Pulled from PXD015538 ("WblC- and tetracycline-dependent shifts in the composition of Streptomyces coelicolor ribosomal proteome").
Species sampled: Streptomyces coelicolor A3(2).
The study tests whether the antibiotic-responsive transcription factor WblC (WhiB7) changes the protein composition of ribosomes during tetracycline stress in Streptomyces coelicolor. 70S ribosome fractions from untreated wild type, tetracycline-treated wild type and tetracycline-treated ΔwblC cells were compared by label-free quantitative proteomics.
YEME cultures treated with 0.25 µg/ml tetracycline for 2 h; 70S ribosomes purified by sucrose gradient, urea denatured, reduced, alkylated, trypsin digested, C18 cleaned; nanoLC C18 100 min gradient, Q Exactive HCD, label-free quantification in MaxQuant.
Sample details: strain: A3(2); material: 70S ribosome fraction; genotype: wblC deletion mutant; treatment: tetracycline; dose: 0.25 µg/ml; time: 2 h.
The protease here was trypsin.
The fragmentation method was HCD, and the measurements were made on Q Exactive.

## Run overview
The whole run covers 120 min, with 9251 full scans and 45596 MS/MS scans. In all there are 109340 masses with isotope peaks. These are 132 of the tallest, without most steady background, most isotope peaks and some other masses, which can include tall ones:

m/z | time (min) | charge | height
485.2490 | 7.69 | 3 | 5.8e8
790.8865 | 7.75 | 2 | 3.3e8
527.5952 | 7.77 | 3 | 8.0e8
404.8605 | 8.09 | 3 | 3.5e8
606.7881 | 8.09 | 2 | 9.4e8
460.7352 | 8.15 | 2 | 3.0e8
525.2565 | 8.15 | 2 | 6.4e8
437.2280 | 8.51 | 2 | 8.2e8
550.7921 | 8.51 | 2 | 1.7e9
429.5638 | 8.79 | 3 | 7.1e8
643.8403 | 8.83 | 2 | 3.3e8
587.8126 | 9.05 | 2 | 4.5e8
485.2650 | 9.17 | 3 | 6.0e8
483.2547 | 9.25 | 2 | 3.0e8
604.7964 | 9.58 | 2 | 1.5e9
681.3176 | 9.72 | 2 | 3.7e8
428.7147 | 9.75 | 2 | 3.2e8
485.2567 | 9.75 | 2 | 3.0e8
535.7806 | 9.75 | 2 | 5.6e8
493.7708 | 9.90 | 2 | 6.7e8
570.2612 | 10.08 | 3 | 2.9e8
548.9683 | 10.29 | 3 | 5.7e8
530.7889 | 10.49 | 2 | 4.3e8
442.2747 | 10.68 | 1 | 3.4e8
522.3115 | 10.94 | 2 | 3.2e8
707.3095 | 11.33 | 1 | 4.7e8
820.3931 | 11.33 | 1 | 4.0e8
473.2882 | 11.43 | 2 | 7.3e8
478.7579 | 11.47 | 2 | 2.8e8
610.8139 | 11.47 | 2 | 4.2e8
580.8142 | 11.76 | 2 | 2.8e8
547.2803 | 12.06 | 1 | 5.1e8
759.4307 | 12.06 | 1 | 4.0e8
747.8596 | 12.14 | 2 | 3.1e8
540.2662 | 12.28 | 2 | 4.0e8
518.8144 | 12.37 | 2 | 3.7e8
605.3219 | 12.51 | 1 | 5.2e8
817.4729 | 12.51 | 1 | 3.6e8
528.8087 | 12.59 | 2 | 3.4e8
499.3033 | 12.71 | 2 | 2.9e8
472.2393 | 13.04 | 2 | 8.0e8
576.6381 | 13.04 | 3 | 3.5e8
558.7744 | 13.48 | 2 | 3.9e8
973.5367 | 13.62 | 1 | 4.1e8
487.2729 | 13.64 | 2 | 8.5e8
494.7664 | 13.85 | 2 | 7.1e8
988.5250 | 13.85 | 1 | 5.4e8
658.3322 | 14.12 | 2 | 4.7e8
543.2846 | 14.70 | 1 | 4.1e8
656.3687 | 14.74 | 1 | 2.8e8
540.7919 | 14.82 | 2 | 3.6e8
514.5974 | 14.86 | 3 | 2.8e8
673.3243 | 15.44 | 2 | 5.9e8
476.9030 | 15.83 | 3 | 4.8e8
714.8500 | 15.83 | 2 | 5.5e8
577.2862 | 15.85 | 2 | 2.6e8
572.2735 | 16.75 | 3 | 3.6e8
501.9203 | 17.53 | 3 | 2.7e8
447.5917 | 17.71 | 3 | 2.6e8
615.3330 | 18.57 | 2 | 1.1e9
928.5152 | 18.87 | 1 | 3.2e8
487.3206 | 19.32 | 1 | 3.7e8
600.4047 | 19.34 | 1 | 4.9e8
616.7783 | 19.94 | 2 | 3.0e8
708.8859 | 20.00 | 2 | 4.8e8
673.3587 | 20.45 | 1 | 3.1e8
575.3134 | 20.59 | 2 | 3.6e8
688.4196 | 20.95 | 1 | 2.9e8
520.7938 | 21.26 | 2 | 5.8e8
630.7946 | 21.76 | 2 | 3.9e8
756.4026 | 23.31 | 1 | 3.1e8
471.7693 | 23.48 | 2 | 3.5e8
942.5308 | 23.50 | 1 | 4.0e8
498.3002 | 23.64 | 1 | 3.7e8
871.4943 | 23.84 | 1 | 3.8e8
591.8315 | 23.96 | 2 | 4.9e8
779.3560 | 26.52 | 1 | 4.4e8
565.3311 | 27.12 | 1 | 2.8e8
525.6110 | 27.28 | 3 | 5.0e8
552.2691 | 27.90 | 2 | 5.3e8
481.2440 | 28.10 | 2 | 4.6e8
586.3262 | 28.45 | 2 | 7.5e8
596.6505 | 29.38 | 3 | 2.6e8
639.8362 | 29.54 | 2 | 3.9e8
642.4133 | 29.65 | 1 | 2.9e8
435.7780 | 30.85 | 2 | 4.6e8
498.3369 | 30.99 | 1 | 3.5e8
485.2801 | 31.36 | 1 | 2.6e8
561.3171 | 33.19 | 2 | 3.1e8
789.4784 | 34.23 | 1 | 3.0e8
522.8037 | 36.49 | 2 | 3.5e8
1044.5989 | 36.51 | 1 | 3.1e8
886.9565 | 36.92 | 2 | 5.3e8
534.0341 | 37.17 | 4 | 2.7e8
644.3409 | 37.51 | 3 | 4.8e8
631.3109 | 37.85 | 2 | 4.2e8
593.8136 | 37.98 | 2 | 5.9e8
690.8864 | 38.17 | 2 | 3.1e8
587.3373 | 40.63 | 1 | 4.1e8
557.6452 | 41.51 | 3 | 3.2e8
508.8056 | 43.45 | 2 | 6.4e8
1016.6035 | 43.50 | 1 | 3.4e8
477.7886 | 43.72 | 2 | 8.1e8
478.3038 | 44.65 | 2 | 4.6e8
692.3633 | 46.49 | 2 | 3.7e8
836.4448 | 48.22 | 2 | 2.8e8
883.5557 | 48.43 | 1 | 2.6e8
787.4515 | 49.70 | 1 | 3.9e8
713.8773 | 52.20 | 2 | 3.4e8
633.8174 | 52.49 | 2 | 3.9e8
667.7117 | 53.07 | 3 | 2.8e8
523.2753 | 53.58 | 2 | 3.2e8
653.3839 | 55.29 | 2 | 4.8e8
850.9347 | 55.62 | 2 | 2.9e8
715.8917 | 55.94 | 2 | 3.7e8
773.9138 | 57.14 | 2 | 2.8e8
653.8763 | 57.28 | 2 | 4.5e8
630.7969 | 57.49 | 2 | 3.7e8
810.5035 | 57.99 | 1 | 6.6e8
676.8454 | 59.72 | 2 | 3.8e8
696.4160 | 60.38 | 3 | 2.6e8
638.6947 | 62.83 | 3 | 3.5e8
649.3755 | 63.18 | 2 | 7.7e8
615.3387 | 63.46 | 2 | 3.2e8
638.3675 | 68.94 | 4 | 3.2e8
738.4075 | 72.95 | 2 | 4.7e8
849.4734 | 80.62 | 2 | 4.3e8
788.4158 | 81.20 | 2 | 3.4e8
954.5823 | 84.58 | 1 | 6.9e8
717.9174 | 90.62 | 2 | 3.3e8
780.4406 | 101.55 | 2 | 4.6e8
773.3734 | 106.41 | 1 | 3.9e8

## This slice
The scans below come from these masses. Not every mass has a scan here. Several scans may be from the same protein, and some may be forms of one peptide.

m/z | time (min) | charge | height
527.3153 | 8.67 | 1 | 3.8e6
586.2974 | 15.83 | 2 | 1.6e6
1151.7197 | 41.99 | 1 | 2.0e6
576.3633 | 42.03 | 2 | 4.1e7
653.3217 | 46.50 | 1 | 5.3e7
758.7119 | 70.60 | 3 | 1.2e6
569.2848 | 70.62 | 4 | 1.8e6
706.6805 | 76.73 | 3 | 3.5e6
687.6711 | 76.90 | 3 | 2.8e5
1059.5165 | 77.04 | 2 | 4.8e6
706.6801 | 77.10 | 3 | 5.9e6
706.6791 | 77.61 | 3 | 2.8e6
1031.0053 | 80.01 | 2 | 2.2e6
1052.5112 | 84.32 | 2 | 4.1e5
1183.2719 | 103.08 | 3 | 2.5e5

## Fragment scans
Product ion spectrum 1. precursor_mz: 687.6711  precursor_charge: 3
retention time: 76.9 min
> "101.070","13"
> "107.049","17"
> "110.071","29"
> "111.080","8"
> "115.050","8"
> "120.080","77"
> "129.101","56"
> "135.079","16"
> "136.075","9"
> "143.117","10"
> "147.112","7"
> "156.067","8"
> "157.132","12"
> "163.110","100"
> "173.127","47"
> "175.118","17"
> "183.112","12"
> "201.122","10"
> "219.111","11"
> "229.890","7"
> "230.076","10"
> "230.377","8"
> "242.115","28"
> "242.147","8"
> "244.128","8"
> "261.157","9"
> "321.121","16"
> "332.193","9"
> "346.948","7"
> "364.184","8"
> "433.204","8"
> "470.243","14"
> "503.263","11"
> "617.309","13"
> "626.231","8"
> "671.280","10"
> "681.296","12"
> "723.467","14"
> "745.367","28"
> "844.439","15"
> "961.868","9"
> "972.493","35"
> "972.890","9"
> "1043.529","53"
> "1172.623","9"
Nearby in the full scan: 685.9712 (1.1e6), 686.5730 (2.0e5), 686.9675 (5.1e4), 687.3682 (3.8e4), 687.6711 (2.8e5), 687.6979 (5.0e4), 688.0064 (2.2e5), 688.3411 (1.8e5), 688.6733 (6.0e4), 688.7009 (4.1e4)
Putative peptide: GGDDTLFALQAGAVQFGTHR
P(correct): 90%
Protein: Large ribosomal subunit protein bL27 (rpmA, Q9L1I1)
Interpreted peaks: imm Q (101.07) | imm H (110.07) | b2 (115.05) | imm F (120.08) | y1 (175.12) | b3 (230.08) | internal LFA (332.19) | y6-H2O++ (364.18) | y4 (470.24) | y5 (617.31) | y6 (745.37) | y7 (844.44) | y9 (972.49) | y10 (1043.53)

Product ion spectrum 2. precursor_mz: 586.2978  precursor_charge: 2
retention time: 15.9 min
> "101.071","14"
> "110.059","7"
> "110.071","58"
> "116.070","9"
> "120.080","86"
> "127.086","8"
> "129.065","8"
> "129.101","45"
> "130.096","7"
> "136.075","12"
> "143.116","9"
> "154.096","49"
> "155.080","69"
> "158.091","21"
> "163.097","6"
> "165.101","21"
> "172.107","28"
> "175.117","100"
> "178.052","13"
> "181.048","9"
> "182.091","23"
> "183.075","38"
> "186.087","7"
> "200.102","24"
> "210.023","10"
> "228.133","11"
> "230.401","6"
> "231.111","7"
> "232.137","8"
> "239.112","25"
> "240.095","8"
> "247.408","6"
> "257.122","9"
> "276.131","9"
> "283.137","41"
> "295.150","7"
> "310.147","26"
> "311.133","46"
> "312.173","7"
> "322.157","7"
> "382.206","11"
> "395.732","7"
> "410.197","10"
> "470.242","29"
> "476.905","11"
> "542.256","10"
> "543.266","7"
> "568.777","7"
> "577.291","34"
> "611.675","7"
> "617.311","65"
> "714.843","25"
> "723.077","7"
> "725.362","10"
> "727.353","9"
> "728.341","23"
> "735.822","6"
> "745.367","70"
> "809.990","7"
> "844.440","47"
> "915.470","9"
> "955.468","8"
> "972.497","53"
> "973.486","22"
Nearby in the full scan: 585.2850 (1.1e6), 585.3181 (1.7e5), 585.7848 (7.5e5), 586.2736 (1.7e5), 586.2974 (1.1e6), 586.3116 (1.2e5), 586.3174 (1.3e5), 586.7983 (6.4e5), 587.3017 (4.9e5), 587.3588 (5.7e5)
Against scan 1, this peptide measures about 889.41 Da lighter. Shared peaks include scan 1's y1, y4, y5, y6, y7 and y9.
Putative peptide: QAGAVQFGTHR
P(correct): 99%
Protein: Large ribosomal subunit protein bL27 (rpmA, Q9L1I1)
Interpreted peaks: a1 (101.07) | imm H (110.07) | imm F (120.08) | internal AG (129.07) | y1-NH3 (158.09) | a2 (172.11) | y1 (175.12) | b2-H2O (182.09) | b2-NH3 (183.08) | b2 (200.10) | internal VQ (228.13) | b3-H2O (239.11) | b3-NH3 (240.10) | b3 (257.12) | internal QF (276.13) | y2-NH3 (295.15) | b4-H2O (310.15) | b4-NH3 (311.13) | y2 (312.17) | b5-NH3 (410.20) | y4 (470.24) | precursor-H2O++ (577.29) | y5 (617.31) | y6-H2O (727.35) | y6-NH3 (728.34) | y6 (745.37) | y7 (844.44) | y8 (915.47) | y9-NH3 (955.47) | y9 (972.50)

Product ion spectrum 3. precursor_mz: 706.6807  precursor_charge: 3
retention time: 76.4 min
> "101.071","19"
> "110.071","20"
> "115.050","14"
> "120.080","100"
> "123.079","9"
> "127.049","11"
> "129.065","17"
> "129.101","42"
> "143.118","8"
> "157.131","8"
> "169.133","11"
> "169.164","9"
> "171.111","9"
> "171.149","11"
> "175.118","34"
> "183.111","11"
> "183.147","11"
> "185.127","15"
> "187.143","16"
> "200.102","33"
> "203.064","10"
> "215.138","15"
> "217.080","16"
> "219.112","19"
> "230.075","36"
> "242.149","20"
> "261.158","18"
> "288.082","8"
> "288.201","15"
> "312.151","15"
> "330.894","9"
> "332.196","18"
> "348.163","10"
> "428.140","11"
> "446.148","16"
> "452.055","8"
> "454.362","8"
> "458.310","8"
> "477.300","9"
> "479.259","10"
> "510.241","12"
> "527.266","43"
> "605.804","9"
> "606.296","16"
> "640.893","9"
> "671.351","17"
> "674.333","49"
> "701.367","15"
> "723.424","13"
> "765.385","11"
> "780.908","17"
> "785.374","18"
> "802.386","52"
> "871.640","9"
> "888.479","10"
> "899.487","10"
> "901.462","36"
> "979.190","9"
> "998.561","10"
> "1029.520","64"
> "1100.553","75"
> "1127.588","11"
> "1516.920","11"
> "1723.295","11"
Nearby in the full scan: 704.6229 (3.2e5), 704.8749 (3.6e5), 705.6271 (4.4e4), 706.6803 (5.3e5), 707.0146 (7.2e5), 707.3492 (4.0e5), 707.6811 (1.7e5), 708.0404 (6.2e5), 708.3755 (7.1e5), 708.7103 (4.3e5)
Compared with scan 1, this peptide measures about 57.03 Da heavier. Recurring here: scan 1's b2, b3 and y1. Moved by the same mass: that scan's y4 to 527.27, y5 to 674.33, y6 to 802.39, y7 to 901.46, y9 to 1029.52.
Putative peptide: GGDDTLFALQAGAVQFGTH(+57.02)R
P(correct): 70%
Runners-up: something unlisted 30%
Protein: Large ribosomal subunit protein bL27 (rpmA, Q9L1I1), if the peptide is right
Interpreted peaks: imm Q (101.07) | imm H (110.07) | b2 (115.05) | imm F (120.08) | internal AG (129.07) | internal AV-CO (143.12) | internal AL-CO (157.13) | internal AV (171.11) | y1 (175.12) | internal AL (185.13) | internal TL-CO (187.14) | internal QA (200.10) | internal TL (215.14) | internal DT (217.08) | internal FA (219.11) | b3 (230.08) | internal LQ (242.15) | internal LF (261.16) | internal GDD (288.08) | internal LFA (332.20) | b5-H2O (428.14) | b5 (446.15) | y4-NH3 (510.24) | y4 (527.27) | y11-H2O++ (605.80) | y11-NH3++ (606.30) | y12++ (671.35) | y5 (674.33) | y6-NH3 (785.37) | y6 (802.39) | y7 (901.46) | y9 (1029.52) | y10 (1100.55)

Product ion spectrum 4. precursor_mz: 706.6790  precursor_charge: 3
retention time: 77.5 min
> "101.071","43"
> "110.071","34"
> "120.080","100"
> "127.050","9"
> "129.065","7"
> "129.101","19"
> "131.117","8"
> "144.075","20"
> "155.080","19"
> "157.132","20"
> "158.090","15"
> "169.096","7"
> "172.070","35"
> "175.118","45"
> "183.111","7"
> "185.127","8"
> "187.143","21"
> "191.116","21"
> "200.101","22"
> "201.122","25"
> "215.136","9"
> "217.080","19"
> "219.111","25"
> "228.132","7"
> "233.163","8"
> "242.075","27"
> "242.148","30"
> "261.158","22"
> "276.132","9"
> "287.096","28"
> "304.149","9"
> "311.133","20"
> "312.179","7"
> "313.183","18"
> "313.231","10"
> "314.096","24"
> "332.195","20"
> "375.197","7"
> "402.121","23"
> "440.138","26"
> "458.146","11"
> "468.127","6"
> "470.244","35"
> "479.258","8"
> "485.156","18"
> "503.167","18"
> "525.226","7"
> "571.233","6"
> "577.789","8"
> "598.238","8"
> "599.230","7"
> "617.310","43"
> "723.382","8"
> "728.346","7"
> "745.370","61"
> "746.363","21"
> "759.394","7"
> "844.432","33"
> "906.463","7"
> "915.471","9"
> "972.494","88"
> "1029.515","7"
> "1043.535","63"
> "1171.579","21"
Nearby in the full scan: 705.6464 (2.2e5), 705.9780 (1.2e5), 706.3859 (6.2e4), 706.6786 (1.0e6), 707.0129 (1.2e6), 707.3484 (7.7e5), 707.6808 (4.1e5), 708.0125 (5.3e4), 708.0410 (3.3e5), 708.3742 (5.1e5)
Compared with scan 1, this peptide measures about 57.02 Da heavier. Recurring here: that scan's y1, y4, y5, y6, y7, y9 and y10. Moved by the same mass: that scan's b2 to 172.07, b3 to 287.10.
Putative peptide: (+57.02)-GGDDTLFALQAGAVQFGTHR
P(correct): 75%
Runners-up: something unlisted 25%
Protein: Large ribosomal subunit protein bL27 (rpmA, Q9L1I1), if the peptide is right
Interpreted peaks: imm Q (101.07) | imm H (110.07) | imm F (120.08) | internal AG (129.07) | a2 (144.08) | internal AL-CO (157.13) | y1-NH3 (158.09) | b2 (172.07) | y1 (175.12) | internal AL (185.13) | internal TL-CO (187.14) | internal FA-CO (191.12) | internal QA (200.10) | internal TL (215.14) | internal DT (217.08) | internal FA (219.11) | internal VQ (228.13) | internal LF-CO (233.16) | internal LQ (242.15) | internal LF (261.16) | internal QF (276.13) | b3 (287.10) | y2 (312.18) | internal ALQ (313.18) | internal LFA (332.20) | internal VQF (375.20) | b4 (402.12) | y4 (470.24) | b5-H2O (485.16) | b5 (503.17) | y11-NH3++ (577.79) | b6-H2O (598.24) | y5 (617.31) | y6-NH3 (728.35) | y6 (745.37) | y7 (844.43) | y8 (915.47) | y9 (972.49) | y10 (1043.54) | y11 (1171.58)

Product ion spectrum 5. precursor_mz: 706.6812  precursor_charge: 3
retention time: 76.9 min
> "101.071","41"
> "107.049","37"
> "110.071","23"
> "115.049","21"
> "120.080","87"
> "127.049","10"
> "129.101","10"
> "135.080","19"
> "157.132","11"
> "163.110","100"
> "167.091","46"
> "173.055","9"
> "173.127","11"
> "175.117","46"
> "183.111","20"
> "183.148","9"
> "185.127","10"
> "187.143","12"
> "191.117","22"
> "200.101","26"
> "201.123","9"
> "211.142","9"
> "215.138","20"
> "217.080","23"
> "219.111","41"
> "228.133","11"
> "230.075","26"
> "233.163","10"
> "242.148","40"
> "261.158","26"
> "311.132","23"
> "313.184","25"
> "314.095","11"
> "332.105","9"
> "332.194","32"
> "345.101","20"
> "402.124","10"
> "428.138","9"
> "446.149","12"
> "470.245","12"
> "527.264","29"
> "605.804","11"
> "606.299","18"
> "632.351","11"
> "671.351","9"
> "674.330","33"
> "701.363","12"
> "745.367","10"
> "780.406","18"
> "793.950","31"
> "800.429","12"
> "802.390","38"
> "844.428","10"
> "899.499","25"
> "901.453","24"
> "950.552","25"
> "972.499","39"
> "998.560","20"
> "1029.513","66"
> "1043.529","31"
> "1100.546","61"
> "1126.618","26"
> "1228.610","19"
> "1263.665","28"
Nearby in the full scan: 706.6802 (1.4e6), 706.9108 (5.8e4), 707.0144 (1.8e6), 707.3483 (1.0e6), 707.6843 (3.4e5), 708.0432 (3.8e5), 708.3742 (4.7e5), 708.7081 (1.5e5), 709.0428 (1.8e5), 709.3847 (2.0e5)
Against scan 1, this peptide measures about 57.03 Da heavier. Recurring here: scan 1's b2, b3 and y1. Shifted by that mass: scan 1's y4 to 527.26, y5 to 674.33, y6 to 802.39, y7 to 901.45, y9 to 1029.51.
Putative peptide: GGDDTLFALQAGAVQFGTH(+57.02)R
P(correct): 75%
Runners-up: something unlisted 25%
Protein: Large ribosomal subunit protein bL27 (rpmA, Q9L1I1), if the peptide is right
Interpreted peaks: imm Q (101.07) | imm H (110.07) | b2 (115.05) | imm F (120.08) | internal AL-CO (157.13) | internal GD (173.06) | y1 (175.12) | internal AL (185.13) | internal TL-CO (187.14) | internal FA-CO (191.12) | internal QA (200.10) | internal TL (215.14) | internal DT (217.08) | internal FA (219.11) | internal VQ (228.13) | b3 (230.08) | internal LF-CO (233.16) | internal LQ (242.15) | internal LF (261.16) | internal ALQ (313.18) | internal DDT-H2O (314.10) | internal DDT (332.11) | internal LFA (332.19) | b4 (345.10) | b5-H2O (428.14) | b5 (446.15) | y3 (470.25) | y4 (527.26) | y11-H2O++ (605.80) | y11-NH3++ (606.30) | y12++ (671.35) | y5 (674.33) | y14++ (780.41) | y6 (802.39) | y7 (901.45) | y8 (972.50) | y9 (1029.51) | y10 (1100.55) | y11 (1228.61)

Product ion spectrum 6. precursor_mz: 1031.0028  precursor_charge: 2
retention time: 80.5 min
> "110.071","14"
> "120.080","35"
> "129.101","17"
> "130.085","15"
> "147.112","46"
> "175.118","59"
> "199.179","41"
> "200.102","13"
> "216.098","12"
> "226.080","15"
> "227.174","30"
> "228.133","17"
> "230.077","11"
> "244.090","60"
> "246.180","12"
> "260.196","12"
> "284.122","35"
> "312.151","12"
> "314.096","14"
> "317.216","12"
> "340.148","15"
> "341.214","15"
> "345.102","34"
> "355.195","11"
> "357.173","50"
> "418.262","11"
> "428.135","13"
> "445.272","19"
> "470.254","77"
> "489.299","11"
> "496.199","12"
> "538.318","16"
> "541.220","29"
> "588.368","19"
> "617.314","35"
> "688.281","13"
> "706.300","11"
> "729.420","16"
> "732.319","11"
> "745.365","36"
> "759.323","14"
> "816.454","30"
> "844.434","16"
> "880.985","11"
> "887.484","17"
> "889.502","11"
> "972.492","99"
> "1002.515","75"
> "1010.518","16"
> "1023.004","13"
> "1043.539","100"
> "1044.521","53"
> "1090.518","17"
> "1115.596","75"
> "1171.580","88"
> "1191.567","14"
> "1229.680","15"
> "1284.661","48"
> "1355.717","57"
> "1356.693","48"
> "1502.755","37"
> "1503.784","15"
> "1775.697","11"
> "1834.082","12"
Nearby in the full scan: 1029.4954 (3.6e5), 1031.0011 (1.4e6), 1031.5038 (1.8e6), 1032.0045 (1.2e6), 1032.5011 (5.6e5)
The same neutral mass as scan 1, at another charge, but 4 min later. Shared peaks include scan 1's b3, y1, y4, y5, y6, y7, y9 and y10.
Putative peptide: GGDDTLFALQAGAVQFGTHR
P(correct): 99%
Protein: Large ribosomal subunit protein bL27 (rpmA, Q9L1I1)
Interpreted peaks: imm H (110.07) | imm F (120.08) | y1 (175.12) | internal QA (200.10) | internal VQ (228.13) | b3 (230.08) | b4 (345.10) | b5-H2O (428.14) | y4 (470.25) | b6-H2O (541.22) | y5 (617.31) | b7-H2O (688.28) | b7 (706.30) | y6 (745.37) | b8-H2O (759.32) | y7 (844.43) | y9 (972.49) | y19++ (1002.52) | y10 (1043.54) | y11 (1171.58) | y12 (1284.66) | y13 (1355.72) | y14 (1502.76)

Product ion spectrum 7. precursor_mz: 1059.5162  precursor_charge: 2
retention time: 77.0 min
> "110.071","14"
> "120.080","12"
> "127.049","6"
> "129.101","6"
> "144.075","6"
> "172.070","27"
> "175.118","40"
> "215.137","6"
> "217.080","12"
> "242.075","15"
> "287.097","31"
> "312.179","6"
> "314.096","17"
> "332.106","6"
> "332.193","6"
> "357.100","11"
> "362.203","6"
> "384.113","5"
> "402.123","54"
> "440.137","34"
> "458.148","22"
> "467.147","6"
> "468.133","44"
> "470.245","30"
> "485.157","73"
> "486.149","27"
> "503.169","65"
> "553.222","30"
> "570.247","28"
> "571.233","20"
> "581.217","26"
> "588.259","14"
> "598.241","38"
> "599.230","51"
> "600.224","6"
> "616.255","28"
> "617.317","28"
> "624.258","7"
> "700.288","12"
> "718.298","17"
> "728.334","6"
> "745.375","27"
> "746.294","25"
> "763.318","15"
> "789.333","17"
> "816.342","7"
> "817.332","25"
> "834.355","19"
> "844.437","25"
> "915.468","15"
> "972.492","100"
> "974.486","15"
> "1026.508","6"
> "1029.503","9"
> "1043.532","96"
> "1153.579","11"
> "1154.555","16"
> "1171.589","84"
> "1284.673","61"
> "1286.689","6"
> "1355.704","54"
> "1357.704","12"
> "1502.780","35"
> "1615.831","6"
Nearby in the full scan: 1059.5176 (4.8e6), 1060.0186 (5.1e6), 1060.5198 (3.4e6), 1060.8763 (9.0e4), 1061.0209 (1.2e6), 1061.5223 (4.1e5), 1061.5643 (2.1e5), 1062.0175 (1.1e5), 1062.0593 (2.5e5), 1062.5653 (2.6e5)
Relative to scan 1, this peptide measures about 57.03 Da heavier. Shared peaks include that scan's y1, y4, y5, y6, y7, y9 and y10. Moved by the same mass: scan 1's b2 to 172.07, b3 to 287.10.
Putative peptide: (+57.02)-GGDDTLFALQAGAVQFGTHR
P(correct): 65%
Runners-up: something unlisted 35%
Protein: Large ribosomal subunit protein bL27 (rpmA, Q9L1I1), if the peptide is right
Interpreted peaks: imm H (110.07) | imm F (120.08) | a2 (144.08) | b2 (172.07) | y1 (175.12) | internal TL (215.14) | internal DT (217.08) | b3 (287.10) | y2 (312.18) | internal DDT-H2O (314.10) | internal DDT (332.11) | internal LFA (332.19) | internal TLF (362.20) | b4-H2O (384.11) | b4 (402.12) | y4 (470.25) | b5-H2O (485.16) | b5 (503.17) | a6 (588.26) | b6-H2O (598.24) | b6 (616.26) | y5 (617.32) | y6-NH3 (728.33) | y6 (745.38) | b7 (763.32) | b8-H2O (816.34) | b8 (834.36) | y7 (844.44) | y8 (915.47) | y9 (972.49) | y10-NH3 (1026.51) | y10 (1043.53) | y11-H2O (1153.58) | y11-NH3 (1154.56) | y11 (1171.59) | y12 (1284.67) | y13 (1355.70) | y14 (1502.78)

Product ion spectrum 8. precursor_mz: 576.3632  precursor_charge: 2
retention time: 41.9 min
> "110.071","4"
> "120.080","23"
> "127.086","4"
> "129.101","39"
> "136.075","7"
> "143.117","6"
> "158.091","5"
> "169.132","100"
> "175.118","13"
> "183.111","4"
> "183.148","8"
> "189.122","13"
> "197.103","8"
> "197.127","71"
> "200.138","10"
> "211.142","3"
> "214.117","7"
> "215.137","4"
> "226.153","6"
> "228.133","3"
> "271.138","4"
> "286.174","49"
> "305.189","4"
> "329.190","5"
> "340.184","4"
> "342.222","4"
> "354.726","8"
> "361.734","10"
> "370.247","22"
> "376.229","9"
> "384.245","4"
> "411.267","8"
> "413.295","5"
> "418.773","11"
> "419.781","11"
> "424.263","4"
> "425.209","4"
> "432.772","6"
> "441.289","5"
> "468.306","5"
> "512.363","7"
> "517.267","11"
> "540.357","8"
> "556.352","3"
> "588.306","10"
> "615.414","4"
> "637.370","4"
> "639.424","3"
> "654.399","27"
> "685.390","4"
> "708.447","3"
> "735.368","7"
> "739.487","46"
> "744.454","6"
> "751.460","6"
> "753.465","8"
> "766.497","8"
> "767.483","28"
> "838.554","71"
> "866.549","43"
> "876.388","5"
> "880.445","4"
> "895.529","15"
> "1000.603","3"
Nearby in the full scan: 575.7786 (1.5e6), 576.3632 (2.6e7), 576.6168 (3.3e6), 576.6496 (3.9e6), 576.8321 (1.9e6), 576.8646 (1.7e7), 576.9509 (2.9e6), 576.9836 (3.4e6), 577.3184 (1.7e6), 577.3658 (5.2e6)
Putative peptide: GRKVVNIVPVA
P(correct): 99%
Protein: Large ribosomal subunit protein bL27 (rpmA, Q9L1I1)
Interpreted peaks: y2 (189.12) | b2-NH3 (197.10) | y3 (286.17) | b3 (342.22) | b7++ (384.25) | a4 (413.30) | b4-NH3 (424.26) | b4 (441.29) | a5 (512.36) | b5 (540.36) | b6-NH3 (637.37) | b6 (654.40) | a7 (739.49) | b7 (767.48) | a8 (838.55) | b8 (866.55)

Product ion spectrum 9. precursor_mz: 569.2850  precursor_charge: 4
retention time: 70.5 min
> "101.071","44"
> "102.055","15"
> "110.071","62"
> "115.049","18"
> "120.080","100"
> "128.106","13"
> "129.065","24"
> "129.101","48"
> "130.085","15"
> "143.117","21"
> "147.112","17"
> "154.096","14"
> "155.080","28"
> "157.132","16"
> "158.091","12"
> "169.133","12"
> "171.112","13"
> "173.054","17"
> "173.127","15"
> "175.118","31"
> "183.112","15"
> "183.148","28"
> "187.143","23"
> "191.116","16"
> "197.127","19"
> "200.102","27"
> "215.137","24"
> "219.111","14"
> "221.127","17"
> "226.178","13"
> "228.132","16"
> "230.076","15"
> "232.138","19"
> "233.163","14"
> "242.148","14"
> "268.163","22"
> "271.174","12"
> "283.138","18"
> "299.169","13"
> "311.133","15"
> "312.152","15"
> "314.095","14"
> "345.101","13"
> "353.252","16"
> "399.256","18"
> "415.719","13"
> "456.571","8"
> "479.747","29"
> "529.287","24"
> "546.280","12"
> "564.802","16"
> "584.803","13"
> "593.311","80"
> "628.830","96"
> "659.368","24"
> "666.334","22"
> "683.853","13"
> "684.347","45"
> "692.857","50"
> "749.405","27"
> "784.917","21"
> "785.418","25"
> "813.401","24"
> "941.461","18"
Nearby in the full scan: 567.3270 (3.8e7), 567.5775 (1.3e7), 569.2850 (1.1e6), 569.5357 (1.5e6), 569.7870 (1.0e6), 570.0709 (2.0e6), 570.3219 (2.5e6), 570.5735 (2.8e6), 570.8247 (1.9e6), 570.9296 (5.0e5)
Against scan 1, this peptide measures about 213.12 Da heavier. Recurring here: that scan's b2, b3 and y1.
Putative peptide: GGDDTLFALQAGAVQFGTHRGR
P(correct): 99%
Protein: Large ribosomal subunit protein bL27 (rpmA, Q9L1I1)
Interpreted peaks: imm Q (101.07) | imm H (110.07) | b2 (115.05) | imm F (120.08) | internal AG (129.07) | y3+++ (130.09) | internal AV-CO (143.12) | y1-NH3 (158.09) | internal AV (171.11) | internal GD (173.05) | y1 (175.12) | internal TL-CO (187.14) | internal FA-CO (191.12) | internal TL-H2O (197.13) | internal QA (200.10) | internal TL (215.14) | internal FA (219.11) | internal VQ (228.13) | b3 (230.08) | y2 (232.14) | internal LQ (242.15) | internal AVQ (299.17) | b4 (345.10) | y7++ (415.72) | y8++ (479.75) | y9++ (529.29) | y10++ (564.80) | y11-NH3++ (584.80) | y11++ (593.31) | y12++ (628.83) | y6-NH3 (666.33) | y13-H2O++ (683.85) | y13-NH3++ (684.35) | y13++ (692.86) | y14++ (749.41) | y15++ (784.92) | y15++ isotope (785.42) | y7-NH3 (813.40) | y8-NH3 (941.46)

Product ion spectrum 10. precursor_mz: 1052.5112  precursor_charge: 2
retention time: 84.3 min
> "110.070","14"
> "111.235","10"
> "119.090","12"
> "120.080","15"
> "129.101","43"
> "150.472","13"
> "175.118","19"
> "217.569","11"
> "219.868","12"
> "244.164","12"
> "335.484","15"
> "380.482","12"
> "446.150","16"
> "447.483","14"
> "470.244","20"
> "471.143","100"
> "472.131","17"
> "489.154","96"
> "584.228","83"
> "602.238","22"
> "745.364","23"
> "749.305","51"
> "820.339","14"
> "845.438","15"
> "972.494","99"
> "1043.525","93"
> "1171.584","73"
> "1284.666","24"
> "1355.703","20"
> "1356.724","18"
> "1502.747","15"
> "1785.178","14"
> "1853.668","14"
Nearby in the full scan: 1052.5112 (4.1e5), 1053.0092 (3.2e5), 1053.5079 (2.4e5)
Against scan 1, this peptide measures about 43.02 Da heavier. The peaks in common include that scan's y1, y4, y6, y9 and y10.
Putative peptide: (+43.01)-GGDDTLFALQAGAVQFGTHR
P(correct): 90%
Protein: Large ribosomal subunit protein bL27 (rpmA, Q9L1I1)
Interpreted peaks: imm H (110.07) | imm F (120.08) | y1 (175.12) | y4 (470.24) | b5-H2O (471.14) | b5 (489.15) | b6-H2O (584.23) | b6 (602.24) | y6 (745.36) | b7 (749.31) | b8 (820.34) | y9 (972.49) | y10 (1043.53) | y11 (1171.58) | y12 (1284.67) | y13 (1355.70)

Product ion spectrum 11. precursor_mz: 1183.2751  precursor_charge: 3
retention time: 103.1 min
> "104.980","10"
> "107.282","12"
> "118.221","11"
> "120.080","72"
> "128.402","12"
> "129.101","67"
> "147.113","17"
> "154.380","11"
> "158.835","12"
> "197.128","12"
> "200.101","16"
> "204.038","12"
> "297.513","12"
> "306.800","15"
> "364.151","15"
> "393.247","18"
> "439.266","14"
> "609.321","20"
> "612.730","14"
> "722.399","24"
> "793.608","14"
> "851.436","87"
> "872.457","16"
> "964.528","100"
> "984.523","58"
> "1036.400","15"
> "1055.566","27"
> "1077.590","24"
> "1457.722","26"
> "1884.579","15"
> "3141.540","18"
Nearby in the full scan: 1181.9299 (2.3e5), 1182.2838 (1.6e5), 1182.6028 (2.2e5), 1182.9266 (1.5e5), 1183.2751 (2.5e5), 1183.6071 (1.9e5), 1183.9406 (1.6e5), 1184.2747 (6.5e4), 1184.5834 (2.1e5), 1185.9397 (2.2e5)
Putative peptide: no reliable match

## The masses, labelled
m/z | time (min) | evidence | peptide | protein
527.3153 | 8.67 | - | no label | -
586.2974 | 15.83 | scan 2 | QAGAVQFGTHR | rpmA
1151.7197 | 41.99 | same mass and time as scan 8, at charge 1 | GRKVVNIVPVA | rpmA
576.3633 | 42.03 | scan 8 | GRKVVNIVPVA | rpmA
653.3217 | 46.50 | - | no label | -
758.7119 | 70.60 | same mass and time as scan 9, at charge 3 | GGDDTLFALQAGAVQFGTHRGR | rpmA
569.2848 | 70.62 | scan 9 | GGDDTLFALQAGAVQFGTHRGR | rpmA
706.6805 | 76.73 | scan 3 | GGDDTLFALQAGAVQFGTH(+57.02)R (uncertain) | rpmA, if the peptide is right
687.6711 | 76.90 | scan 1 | GGDDTLFALQAGAVQFGTHR | rpmA
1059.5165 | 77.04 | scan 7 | (+57.02)-GGDDTLFALQAGAVQFGTHR (uncertain) | rpmA, if the peptide is right
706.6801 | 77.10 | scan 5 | GGDDTLFALQAGAVQFGTH(+57.02)R (uncertain) | rpmA, if the peptide is right
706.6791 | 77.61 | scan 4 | (+57.02)-GGDDTLFALQAGAVQFGTHR (uncertain) | rpmA, if the peptide is right
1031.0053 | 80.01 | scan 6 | GGDDTLFALQAGAVQFGTHR | rpmA
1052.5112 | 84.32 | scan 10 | (+43.01)-GGDDTLFALQAGAVQFGTHR | rpmA
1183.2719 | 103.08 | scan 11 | no label | -

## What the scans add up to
- Scans 1, 2, 6, 8, 9 and 10: 4 peptides of Large ribosomal subunit protein bL27 (rpmA, Q9L1I1). These scans cover residues 54-84 of its 84 residues. Scans 3, 4, 5 and 7 may belong here too.